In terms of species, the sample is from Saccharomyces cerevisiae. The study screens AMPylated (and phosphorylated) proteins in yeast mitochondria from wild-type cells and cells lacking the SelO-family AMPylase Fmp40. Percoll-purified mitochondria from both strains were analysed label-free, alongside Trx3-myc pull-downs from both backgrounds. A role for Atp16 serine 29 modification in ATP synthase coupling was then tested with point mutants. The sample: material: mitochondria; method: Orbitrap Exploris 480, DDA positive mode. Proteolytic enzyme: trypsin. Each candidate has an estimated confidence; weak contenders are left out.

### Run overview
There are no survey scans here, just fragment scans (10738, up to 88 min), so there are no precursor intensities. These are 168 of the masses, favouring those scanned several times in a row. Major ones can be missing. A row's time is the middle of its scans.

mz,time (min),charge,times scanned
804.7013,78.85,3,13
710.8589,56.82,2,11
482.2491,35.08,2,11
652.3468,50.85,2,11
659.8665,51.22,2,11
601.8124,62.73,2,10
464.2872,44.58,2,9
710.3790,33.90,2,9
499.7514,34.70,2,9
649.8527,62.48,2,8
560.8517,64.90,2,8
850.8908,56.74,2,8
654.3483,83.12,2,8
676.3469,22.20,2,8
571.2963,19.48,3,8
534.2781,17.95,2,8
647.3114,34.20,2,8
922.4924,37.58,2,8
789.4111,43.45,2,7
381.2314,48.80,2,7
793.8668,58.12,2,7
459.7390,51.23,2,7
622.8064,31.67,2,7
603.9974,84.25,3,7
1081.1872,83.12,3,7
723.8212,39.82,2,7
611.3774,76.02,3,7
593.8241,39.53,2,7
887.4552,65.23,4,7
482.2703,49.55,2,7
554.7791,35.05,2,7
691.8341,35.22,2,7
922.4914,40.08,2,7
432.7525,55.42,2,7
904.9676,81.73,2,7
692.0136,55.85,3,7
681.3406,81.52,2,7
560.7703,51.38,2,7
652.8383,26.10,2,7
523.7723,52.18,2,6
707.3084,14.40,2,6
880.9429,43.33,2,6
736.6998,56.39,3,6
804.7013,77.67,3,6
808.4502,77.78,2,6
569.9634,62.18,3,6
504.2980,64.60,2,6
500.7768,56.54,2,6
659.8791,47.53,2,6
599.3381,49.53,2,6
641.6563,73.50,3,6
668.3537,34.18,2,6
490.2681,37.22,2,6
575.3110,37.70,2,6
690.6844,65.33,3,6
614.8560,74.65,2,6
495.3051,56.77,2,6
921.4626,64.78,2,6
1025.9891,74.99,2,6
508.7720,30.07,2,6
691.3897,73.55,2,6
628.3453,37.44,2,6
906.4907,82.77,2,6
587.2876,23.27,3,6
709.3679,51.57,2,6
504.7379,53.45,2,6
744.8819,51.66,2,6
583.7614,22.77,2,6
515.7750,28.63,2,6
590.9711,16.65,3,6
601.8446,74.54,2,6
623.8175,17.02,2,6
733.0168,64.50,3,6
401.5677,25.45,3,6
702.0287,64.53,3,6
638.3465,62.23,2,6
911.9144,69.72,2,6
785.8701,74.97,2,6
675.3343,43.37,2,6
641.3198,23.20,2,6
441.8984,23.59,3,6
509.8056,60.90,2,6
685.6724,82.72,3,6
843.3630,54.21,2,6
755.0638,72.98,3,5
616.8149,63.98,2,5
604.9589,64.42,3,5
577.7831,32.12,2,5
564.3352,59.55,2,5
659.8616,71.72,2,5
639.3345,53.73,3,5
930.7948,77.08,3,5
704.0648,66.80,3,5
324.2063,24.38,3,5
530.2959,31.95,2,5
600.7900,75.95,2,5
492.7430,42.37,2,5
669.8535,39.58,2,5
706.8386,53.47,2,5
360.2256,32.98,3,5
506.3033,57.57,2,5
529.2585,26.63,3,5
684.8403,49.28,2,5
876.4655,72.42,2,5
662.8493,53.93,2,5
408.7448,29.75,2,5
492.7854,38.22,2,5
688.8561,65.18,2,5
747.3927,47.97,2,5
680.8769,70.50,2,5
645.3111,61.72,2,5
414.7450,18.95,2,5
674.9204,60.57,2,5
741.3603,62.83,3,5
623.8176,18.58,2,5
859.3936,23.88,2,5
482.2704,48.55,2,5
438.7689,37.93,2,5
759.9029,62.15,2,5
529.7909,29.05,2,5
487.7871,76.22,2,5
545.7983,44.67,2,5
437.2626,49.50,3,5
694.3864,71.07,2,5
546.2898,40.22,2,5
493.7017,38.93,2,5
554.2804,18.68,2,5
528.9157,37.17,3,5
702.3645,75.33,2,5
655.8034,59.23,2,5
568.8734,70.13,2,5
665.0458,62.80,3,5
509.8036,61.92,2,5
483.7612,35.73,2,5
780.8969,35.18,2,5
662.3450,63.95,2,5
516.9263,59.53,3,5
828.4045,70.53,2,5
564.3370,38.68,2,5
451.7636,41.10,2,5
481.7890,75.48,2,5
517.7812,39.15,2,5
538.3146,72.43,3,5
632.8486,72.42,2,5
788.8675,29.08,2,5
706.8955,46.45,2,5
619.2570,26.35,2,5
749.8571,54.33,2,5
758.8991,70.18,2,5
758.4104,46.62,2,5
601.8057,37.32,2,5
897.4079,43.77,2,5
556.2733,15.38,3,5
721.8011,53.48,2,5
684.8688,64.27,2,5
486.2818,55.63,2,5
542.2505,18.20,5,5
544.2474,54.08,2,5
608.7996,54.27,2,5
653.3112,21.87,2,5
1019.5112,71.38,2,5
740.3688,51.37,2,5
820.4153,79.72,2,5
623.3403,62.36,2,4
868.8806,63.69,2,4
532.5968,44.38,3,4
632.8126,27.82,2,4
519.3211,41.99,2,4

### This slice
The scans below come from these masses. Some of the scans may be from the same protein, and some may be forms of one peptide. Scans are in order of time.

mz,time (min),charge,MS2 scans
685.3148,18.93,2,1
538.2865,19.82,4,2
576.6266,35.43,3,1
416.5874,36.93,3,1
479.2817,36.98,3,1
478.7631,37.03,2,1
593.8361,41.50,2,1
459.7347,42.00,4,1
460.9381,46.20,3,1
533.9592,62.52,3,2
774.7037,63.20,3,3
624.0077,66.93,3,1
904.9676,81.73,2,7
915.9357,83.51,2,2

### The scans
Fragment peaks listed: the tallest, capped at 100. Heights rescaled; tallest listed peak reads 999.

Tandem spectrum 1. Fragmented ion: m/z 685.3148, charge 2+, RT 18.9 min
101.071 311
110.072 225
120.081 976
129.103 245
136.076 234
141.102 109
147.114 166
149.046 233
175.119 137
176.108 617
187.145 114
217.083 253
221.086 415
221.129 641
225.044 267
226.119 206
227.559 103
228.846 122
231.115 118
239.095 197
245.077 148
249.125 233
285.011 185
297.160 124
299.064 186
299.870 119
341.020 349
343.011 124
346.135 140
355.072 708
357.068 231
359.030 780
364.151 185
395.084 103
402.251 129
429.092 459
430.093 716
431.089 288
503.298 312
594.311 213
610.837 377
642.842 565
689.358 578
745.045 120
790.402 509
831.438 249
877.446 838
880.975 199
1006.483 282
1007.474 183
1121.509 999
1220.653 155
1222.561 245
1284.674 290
Possible identities:
1) FTDESTGETLNR (confidence 99%)
Source protein: Autophagy-related protein 36 (ATG36, P46983)
Ion assignments: 175.119: y1, 402.251: y3, 503.298: y4, 689.358: y6, 790.402: y7, 877.446: y8, 1006.483: y9, 1121.509: y10, 1222.561: y11, 249.125: b2, 364.151: b3, 231.115: b2-H2O, 346.135: b3-H2O, 221.129: a2, 120.081: F immonium

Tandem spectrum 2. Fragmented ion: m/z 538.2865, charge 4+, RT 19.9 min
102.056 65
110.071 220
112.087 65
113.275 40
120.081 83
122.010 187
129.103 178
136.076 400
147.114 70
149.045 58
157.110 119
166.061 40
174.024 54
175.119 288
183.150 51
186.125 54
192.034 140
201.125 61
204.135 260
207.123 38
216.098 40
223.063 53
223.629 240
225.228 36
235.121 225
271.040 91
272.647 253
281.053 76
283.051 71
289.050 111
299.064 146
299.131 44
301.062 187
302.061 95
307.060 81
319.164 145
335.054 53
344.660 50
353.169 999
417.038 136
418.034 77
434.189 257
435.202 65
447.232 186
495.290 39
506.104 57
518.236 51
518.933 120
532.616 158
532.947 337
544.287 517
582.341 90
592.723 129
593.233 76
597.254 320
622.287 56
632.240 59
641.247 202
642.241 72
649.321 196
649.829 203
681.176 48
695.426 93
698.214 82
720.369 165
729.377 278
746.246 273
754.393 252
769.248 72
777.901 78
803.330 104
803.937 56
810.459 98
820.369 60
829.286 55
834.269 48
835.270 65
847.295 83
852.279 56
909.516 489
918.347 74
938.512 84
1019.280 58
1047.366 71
Possible identities:
1) REDDKPKEEVAPLVPSANR (confidence 90%)
Source protein: Eukaryotic initiation factor 4F subunit p150 (TIF4631, P39935)
Ion assignments: 175.119: y1, 447.232: y4, 544.287: y5, 272.647: y5(2+), 649.321: b11(2+), 754.393: b13(2+), 803.937: b14(2+), 157.110: y1-H2O, 102.056: E immonium, 112.087: R-NH3 immonium

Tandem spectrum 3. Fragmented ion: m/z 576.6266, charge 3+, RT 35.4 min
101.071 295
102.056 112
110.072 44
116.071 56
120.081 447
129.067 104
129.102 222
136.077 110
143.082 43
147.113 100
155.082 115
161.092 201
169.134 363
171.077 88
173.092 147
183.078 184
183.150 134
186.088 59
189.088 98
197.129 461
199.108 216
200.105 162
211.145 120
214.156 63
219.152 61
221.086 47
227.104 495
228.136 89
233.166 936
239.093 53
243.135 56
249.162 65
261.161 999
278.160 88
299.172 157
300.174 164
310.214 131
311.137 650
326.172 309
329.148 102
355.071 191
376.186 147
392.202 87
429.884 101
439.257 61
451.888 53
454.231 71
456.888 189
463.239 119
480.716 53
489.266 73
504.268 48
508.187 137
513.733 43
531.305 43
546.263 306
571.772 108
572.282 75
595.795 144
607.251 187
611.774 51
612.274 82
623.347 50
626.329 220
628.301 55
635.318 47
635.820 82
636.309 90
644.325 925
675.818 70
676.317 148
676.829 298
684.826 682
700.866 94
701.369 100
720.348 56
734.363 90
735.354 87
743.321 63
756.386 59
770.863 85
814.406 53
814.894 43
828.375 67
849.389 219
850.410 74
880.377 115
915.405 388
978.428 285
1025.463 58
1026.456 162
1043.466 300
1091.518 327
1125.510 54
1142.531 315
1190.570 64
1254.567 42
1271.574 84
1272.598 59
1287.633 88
Possible identities:
1) IFVPEVQSSDHINDK (confidence 99%)
Source protein: Mitochondrial transcription factor 1 (MTF1, P14908)
Ion assignments: 147.113: y1, 376.186: y3, 489.266: y4, 626.329: y5, 828.375: y7, 915.405: y8, 1043.466: y9, 1142.531: y10, 571.772: y10(2+), 1271.574: y11, 636.309: y11(2+), 684.826: y12(2+), 456.888: y12(3+), 734.363: y13(2+), 261.161: b2, 129.102: y1-H2O, 1025.463: y9-H2O, 1026.456: y9-NH3, 513.733: y9-NH3(2+), 1125.510: y10-NH3, 1254.567: y11-NH3, 675.818: y12-H2O(2+), 676.317: y12-NH3(2+), 233.166: a2, 326.172: internal VPE, 454.231: internal PEVQ, 101.071: Q immonium, 102.056: E immonium, 110.072: H immonium, 120.081: F immonium

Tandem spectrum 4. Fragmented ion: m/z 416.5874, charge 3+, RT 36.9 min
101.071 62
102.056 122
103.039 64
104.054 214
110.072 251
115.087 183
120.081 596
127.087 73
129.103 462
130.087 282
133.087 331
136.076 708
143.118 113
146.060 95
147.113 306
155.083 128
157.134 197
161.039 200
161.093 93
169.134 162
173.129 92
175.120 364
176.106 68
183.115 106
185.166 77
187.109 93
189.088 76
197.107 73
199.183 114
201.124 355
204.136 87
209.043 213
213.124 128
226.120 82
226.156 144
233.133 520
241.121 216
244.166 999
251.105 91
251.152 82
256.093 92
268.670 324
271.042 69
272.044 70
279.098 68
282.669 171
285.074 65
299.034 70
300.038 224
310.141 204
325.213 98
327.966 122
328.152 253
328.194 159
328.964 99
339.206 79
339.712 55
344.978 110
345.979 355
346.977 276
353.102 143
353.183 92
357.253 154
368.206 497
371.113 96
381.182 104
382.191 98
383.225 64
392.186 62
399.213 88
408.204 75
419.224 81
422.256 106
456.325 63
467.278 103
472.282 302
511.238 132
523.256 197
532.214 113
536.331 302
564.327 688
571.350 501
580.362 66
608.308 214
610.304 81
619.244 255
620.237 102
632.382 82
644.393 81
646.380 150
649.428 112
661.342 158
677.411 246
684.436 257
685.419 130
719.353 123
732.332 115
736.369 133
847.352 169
Possible identities:
1) GRPGPVLVDLPK (confidence 99%)
Source protein: Acetolactate synthase catalytic subunit, mitochondrial (ILV2, P07342)
Ion assignments: 147.113: y1, 244.166: y2, 357.253: y3, 472.282: y4, 571.350: y5, 684.436: y6, 368.206: b4, 233.133: b5(2+), 564.327: b6, 282.669: b6(2+), 677.411: b7, 339.206: b7(2+), 129.103: y1-H2O, 130.087: y1-NH3, 226.156: y2-H2O, 197.107: b2-NH3, 536.331: a6

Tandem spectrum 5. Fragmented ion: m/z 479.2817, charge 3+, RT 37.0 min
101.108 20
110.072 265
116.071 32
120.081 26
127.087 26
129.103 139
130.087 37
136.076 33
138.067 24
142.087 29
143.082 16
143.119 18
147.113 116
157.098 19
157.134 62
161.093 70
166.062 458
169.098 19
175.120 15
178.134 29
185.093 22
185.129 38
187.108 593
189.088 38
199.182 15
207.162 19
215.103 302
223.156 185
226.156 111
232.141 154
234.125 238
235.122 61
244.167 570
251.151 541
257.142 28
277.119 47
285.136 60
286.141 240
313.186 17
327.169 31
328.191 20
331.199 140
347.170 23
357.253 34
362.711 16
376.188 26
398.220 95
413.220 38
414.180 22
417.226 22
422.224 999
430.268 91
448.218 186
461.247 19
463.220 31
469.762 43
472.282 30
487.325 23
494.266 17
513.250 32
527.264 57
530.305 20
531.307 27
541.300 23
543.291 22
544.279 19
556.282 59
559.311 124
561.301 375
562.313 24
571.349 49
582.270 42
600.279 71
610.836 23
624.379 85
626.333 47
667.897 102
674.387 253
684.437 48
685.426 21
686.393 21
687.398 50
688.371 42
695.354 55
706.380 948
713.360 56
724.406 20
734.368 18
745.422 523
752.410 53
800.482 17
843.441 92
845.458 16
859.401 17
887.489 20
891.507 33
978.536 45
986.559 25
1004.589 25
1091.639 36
Against scan 4, the neutral mass is about 188.08 Da heavier. Shared peaks include that scan's y1, y2, y3, y4, y5 and y6. Moved by the same mass, divided by the ion's charge: that scan's b4 to 556.282 (b6 here), b5(2+) to 327.169 (b7(2+) here), b6 to 752.410 (b8 here).
Possible identities:
1) TSGRPGPVLVDLPK (confidence 90%)
Source protein: Acetolactate synthase catalytic subunit, mitochondrial (ILV2, P07342)
Ion assignments: 147.113: y1, 244.167: y2, 357.253: y3, 472.282: y4, 571.349: y5, 684.437: y6, 624.379: y12(2+), 667.897: y13(2+), 189.088: b2, 556.282: b6, 327.169: b7(2+), 752.410: b8, 129.103: y1-H2O, 130.087: y1-NH3, 226.156: y2-H2O, 161.093: a2, 101.108: K immonium

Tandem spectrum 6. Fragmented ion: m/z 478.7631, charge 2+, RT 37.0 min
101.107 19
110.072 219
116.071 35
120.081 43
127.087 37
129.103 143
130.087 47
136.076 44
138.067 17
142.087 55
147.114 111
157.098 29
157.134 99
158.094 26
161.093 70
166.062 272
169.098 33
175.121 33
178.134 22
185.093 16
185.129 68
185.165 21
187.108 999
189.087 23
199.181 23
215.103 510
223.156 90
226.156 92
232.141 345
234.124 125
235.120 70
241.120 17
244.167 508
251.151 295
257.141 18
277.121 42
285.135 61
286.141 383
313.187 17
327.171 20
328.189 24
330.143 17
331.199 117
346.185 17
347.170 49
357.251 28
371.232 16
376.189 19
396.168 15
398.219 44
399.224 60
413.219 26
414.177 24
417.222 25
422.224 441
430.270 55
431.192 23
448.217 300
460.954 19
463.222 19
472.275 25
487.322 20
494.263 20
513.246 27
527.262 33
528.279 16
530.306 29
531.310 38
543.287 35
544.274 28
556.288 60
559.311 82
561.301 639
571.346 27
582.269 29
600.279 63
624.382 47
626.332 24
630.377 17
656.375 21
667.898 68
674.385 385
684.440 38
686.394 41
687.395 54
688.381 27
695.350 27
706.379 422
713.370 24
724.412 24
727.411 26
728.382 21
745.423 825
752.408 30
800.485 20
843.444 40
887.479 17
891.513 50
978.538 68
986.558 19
Possible identities:
1) IHFEVSPK (confidence 99%)
Source protein: Acetolactate synthase catalytic subunit, mitochondrial (ILV2, P07342)
Ion assignments: 147.114: y1, 244.167: y2, 331.199: y3, 430.270: y4, 559.311: y5, 706.379: y6, 843.444: y7, 422.224: y7(2+), 251.151: b2, 398.219: b3, 527.262: b4, 626.332: b5, 713.370: b6, 129.103: y1-H2O, 130.087: y1-NH3, 226.156: y2-H2O, 313.187: y3-H2O, 413.219: y7-H2O(2+), 695.350: b6-H2O, 223.156: a2, 376.189: internal FEV, 396.168: internal HFE-H2O, 414.177: internal HFE, 463.222: internal FEVS, 513.246: internal HFEV, 101.107: K immonium, 110.072: H immonium, 120.081: F immonium

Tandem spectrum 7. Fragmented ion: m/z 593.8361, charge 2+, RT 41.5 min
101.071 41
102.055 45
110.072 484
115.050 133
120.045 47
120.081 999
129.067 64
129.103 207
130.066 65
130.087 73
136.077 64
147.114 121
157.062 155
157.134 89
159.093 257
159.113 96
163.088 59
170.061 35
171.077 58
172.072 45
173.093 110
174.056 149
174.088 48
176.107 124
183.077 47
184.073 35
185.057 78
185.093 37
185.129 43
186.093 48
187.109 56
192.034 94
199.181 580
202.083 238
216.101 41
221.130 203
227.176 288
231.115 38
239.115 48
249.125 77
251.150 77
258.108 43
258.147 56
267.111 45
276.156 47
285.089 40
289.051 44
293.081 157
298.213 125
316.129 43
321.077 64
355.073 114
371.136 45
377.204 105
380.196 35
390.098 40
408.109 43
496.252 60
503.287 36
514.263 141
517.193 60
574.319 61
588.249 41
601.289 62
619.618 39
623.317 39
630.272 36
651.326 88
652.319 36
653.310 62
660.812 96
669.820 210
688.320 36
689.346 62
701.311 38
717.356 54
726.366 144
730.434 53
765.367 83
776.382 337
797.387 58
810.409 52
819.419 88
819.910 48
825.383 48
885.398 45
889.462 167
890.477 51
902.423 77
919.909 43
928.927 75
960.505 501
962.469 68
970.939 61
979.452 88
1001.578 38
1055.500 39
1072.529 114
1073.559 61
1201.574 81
Possible identities:
1) LIAISDANELK (confidence 95%)
Source protein: Mitochondrial transcription factor 1 (MTF1, P14908)
Ion assignments: 147.114: y1, 503.287: y4, 574.319: y5, 689.346: y6, 776.382: y7, 889.462: y8, 960.505: y9, 227.176: b2, 298.213: b3, 129.103: y1-H2O, 130.087: y1-NH3, 199.181: a2, 102.055: E immonium

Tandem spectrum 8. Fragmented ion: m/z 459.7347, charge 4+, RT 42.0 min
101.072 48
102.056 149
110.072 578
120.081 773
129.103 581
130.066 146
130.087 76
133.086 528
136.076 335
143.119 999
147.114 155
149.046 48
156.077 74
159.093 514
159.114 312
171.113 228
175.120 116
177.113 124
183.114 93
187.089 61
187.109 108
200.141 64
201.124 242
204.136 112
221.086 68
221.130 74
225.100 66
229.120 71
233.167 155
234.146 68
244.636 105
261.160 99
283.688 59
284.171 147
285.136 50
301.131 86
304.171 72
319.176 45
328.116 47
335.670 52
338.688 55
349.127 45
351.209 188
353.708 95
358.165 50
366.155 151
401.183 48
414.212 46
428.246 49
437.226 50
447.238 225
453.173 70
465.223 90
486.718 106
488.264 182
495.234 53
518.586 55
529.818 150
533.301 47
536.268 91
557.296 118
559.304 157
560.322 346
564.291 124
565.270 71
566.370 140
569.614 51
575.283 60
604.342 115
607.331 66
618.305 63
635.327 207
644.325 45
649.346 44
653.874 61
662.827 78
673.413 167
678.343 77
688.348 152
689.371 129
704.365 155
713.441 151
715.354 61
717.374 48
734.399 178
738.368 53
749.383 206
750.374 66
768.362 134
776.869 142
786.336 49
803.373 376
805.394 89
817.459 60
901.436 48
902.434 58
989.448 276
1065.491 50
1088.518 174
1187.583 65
Possible identities:
1) IGINNHVVWDEAHFGK (confidence 99%)
Source protein: Dolichyl-phosphate-mannose--protein mannosyltransferase 2 (PMT2, P31382)
Ion assignments: 147.114: y1, 204.136: y2, 351.209: y3, 488.264: y4, 244.636: y4(2+), 559.304: y5, 688.348: y6, 803.373: y7, 989.448: y8, 495.234: y8(2+), 1088.518: y9, 1187.583: y10, 662.827: y11(2+), 776.869: y13(2+), 171.113: b2, 649.346: b6, 129.103: y1-H2O, 130.087: y1-NH3, 187.109: y2-NH3, 335.670: y6-H2O(2+), 786.336: y7-NH3, 486.718: y8-NH3(2+), 768.362: y13-NH3(2+), 143.119: a2, 285.136: internal HF, 366.155: internal NNH, 401.183: internal VWD, 453.173: internal DEAH, 465.223: internal NNHV, 102.056: E immonium, 110.072: H immonium, 120.081: F immonium, 159.093: W immonium
Another precursor seems to contribute: AKLDEFLIYHK, charge 3, m/z 459.59; its peaks: 200.141: b2, 284.171: y2, 447.238: y3, 557.296: b5, 560.322: y4, 704.365: b6

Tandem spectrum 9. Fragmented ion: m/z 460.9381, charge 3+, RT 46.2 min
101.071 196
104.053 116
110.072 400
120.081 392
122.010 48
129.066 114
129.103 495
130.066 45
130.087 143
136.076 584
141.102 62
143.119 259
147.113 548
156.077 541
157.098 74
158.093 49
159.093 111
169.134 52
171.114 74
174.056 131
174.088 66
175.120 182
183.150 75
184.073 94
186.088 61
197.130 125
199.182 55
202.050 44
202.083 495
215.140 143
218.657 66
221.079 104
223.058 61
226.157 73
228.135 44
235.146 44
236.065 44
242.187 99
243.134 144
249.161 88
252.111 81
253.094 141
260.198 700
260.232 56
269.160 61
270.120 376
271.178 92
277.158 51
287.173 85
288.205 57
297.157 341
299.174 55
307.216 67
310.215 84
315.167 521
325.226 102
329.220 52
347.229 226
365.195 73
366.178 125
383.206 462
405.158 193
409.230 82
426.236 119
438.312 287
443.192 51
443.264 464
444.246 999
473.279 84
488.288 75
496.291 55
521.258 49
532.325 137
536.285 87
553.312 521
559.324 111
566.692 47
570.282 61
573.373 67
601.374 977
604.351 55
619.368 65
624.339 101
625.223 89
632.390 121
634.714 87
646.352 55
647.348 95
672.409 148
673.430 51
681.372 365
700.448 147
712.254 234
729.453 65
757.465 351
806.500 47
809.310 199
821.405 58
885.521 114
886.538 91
Possible identities:
1) KPVLYVGAGILNH (confidence 99%)
Source protein: Acetolactate synthase catalytic subunit, mitochondrial (ILV2, P07342)
Ion assignments: 156.077: y1, 270.120: y2, 383.206: y3, 496.291: y4, 553.312: y5, 277.158: y5(2+), 681.372: y7, 226.157: b2, 325.226: b3, 438.312: b4, 601.374: b5, 700.448: b6, 757.465: b7, 885.521: b9, 443.264: b9(2+), 252.111: y2-H2O, 253.094: y2-NH3, 365.195: y3-H2O, 366.178: y3-NH3, 536.285: y5-NH3, 307.216: b3-H2O, 186.088: internal GAG, 228.135: internal VGA, 299.174: internal GAGI, 310.215: internal PVL, 473.279: internal PVLY, 110.072: H immonium, 136.076: Y immonium

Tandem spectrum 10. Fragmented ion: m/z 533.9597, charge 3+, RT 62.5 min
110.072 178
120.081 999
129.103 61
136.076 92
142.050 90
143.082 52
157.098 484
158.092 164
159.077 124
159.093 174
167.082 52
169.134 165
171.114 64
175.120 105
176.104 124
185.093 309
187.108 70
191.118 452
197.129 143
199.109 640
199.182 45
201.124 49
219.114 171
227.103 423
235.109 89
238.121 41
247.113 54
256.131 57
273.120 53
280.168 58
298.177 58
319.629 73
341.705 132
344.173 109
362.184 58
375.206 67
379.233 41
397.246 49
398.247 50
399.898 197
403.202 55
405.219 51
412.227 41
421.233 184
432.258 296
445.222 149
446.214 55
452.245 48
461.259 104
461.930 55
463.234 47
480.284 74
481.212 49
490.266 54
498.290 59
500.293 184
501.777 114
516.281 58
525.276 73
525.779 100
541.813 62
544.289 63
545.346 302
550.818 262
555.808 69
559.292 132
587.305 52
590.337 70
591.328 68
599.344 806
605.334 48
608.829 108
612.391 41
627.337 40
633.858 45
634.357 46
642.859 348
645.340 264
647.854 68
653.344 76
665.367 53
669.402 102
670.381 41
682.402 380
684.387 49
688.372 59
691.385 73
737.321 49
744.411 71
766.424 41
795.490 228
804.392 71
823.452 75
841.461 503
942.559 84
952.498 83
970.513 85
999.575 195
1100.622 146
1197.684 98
Possible identities:
1) FAPSPTGFLHLGSLR (confidence 99%)
Source protein: Glutamate--tRNA ligase, mitochondrial (MSE1, P48525)
Ion assignments: 175.120: y1, 432.258: y4, 545.346: y5, 682.402: y6, 341.705: y6(2+), 795.490: y7, 398.247: y7(2+), 942.559: y8, 999.575: y9, 500.293: y9(2+), 1100.622: y10, 550.818: y10(2+), 1197.684: y11, 599.344: y11(2+), 642.859: y12(2+), 691.385: y13(2+), 461.259: y13(3+), 219.114: b2, 403.202: b4, 158.092: y1-NH3, 541.813: y10-H2O(2+), 590.337: y11-H2O(2+), 633.858: y12-H2O(2+), 191.118: a2, 375.206: a4, 157.098: internal PS-CO, 159.077: internal TG, 167.082: internal PS-H2O, 171.114: internal LG, 185.093: internal PS, 199.109: internal PT, 201.124: internal SL, 238.121: internal APS-H2O, 256.131: internal APS, 516.281: internal PTGFL, 653.344: internal PTGFLH, 110.072: H immonium, 120.081: F immonium, 634.357: y12-H2O(2+) iso1

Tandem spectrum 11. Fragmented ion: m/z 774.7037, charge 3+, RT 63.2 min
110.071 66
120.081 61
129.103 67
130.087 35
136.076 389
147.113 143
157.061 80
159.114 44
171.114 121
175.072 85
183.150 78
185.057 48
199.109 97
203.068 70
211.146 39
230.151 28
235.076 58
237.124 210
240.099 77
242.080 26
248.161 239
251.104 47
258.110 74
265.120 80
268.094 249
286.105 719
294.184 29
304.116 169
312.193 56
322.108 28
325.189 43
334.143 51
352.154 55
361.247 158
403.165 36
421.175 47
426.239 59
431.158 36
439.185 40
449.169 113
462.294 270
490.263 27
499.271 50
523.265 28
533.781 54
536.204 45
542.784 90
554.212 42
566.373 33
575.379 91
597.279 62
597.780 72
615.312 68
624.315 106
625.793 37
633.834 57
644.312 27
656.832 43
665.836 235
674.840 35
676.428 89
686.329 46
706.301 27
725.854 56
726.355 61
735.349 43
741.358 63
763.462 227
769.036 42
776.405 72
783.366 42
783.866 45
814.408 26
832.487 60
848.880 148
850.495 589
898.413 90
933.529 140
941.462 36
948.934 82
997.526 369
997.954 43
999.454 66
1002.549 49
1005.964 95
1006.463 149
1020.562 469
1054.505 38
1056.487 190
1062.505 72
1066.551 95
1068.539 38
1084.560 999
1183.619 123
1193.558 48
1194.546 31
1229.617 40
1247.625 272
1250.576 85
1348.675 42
Possible identities:
1) TPLNTVMDSLGHGGQQYFNSR (confidence 99%)
Source protein: Mitochondrial transcription factor 1 (MTF1, P14908)
Ion assignments: 523.265: y4, 686.329: y5, 999.454: y8, 1056.487: y9, 1193.558: y10, 597.279: y10(2+), 1250.576: y11, 625.793: y11(2+), 725.854: y13(2+), 783.366: y14(2+), 848.880: y15(2+), 898.413: y16(2+), 948.934: y17(2+), 1005.964: y18(2+), 1062.505: y19(2+), 199.109: b2, 312.193: b3, 426.239: b4, 294.184: b3-H2O, 941.462: b9-H2O, 1054.505: b10-H2O, 171.114: a2, 769.036: parent-NH3(3+), 110.071: H immonium, 120.081: F immonium, 136.076: Y immonium, 597.780: y10(2+) iso1, 726.355: y13(2+) iso1, 783.866: y14(2+) iso1, 1006.463: y18(2+) iso1

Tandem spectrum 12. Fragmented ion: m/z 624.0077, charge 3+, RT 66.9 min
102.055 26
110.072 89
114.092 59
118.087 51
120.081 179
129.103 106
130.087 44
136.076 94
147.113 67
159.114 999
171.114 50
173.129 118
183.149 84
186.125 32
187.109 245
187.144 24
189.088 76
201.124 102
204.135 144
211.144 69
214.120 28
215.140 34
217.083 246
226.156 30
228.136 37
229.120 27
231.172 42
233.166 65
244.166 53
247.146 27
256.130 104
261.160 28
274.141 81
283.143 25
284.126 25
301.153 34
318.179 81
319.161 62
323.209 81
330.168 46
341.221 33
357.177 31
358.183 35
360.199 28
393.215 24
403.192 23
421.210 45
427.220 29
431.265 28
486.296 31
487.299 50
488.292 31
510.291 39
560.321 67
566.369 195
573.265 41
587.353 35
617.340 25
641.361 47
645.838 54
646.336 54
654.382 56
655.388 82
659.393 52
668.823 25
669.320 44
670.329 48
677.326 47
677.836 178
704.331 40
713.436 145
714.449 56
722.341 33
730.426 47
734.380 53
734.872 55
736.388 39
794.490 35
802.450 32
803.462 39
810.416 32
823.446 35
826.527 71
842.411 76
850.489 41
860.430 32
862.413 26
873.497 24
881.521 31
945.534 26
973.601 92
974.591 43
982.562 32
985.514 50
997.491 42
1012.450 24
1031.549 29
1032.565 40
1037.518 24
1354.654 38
Possible identities:
1) INEAFEIATSGRPGPVLV (confidence 85%)
Source protein: Acetolactate synthase catalytic subunit, mitochondrial (ILV2, P07342)
Ion assignments: 118.087: y1, 231.172: y2, 794.490: y8, 881.521: y9, 982.562: y10, 228.136: b2, 357.177: b3, 704.331: b6, 102.055: E immonium, 120.081: F immonium

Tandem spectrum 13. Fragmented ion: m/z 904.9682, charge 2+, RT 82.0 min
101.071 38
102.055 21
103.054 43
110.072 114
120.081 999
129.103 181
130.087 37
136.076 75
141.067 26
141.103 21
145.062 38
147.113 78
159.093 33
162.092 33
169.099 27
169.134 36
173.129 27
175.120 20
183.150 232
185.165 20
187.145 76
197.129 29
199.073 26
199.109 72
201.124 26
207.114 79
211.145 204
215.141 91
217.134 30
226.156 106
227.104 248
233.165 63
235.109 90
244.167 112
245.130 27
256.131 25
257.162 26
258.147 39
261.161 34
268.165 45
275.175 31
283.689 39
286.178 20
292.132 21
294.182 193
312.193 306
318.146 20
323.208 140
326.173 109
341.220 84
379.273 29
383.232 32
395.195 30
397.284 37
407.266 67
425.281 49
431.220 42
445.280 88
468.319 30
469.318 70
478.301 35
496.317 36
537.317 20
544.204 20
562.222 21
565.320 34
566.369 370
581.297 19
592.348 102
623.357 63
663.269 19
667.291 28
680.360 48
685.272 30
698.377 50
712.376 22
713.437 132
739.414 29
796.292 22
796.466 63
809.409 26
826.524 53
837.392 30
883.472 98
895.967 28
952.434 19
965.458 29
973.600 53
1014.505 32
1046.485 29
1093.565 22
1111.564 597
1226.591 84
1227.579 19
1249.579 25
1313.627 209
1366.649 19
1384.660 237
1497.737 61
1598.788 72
Possible identities: none found

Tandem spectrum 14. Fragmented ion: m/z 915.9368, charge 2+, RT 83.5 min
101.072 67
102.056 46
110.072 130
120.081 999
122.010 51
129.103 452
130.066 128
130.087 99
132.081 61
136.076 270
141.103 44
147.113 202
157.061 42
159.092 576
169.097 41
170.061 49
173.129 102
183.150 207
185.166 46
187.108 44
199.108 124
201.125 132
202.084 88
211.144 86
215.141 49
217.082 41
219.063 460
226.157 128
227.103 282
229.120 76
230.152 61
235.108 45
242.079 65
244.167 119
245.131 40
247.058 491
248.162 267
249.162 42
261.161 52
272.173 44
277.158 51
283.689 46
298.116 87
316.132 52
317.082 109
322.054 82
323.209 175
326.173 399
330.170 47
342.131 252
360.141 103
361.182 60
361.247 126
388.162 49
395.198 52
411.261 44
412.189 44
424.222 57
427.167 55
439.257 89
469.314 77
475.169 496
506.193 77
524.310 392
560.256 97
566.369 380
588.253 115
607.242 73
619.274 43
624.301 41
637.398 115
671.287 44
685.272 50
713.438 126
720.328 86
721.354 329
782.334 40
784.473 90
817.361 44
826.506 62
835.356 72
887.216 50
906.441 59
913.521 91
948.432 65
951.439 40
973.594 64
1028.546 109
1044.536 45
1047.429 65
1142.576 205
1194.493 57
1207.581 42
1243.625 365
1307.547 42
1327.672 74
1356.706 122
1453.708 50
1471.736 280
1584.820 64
Possible identities:
1) C[Methylthio]PIDLTNDEFIYLTK (confidence 99%)
Source protein: Mitochondrial transcription factor 1 (MTF1, P14908)
Ion assignments: 147.113: y1, 248.162: y2, 361.247: y3, 524.310: y4, 637.398: y5, 784.473: y6, 1028.546: y8, 1142.576: y9, 1243.625: y10, 1356.706: y11, 1471.736: y12, 1584.820: y13, 247.058: b2, 360.141: b3, 475.169: b4, 588.253: b5, 1047.429: b9, 1194.493: b10, 129.103: y1-H2O, 130.087: y1-NH3, 230.152: y2-H2O, 1453.708: y12-H2O, 342.131: b3-H2O, 671.287: b6-H2O, 122.010: a1, 219.063: a2, 560.256: a5, 183.150: internal PI-CO, 201.125: internal ID-CO, 211.144: internal PI, 215.141: internal LT, 229.120: internal ID, 249.162: internal IY-CO, 261.161: internal FI, 277.158: internal IY, 326.173: internal PID, 330.170: internal DLT, 424.222: internal FIY, 439.257: internal PIDL, 506.193: internal NDEF, 102.056: E immonium, 120.081: F immonium, 136.076: Y immonium

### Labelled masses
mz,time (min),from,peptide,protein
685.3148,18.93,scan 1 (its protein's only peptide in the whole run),FTDESTGETLNR,ATG36 (rests on one peptide)
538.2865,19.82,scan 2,REDDKPKEEVAPLVPSANR,TIF4631
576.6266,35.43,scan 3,IFVPEVQSSDHINDK,MTF1
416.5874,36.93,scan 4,GRPGPVLVDLPK,ILV2
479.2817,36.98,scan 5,TSGRPGPVLVDLPK,ILV2
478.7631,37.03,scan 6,IHFEVSPK,ILV2
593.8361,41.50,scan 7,LIAISDANELK,MTF1
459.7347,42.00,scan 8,IGINNHVVWDEAHFGK,PMT2
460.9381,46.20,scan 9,KPVLYVGAGILNH,ILV2
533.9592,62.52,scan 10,FAPSPTGFLHLGSLR,MSE1
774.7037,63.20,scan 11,TPLNTVMDSLGHGGQQYFNSR,MTF1
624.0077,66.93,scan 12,INEAFEIATSGRPGPVLV,ILV2
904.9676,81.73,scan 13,unknown,-
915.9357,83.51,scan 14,C[Methylthio]PIDLTNDEFIYLTK,MTF1

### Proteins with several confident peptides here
- Scans 3, 7, 11 and 14: 4 peptides of Mitochondrial transcription factor 1 (MTF1, P14908). These scans cover residues 117-131, 204-214, 272-292 and 302-316 of its 341 residues.
- Scans 4, 5, 6, 9 and 12: 5 peptides of Acetolactate synthase catalytic subunit, mitochondrial (ILV2, P07342). These scans cover residues 230-251, 301-313 and 404-411 of its 687 residues.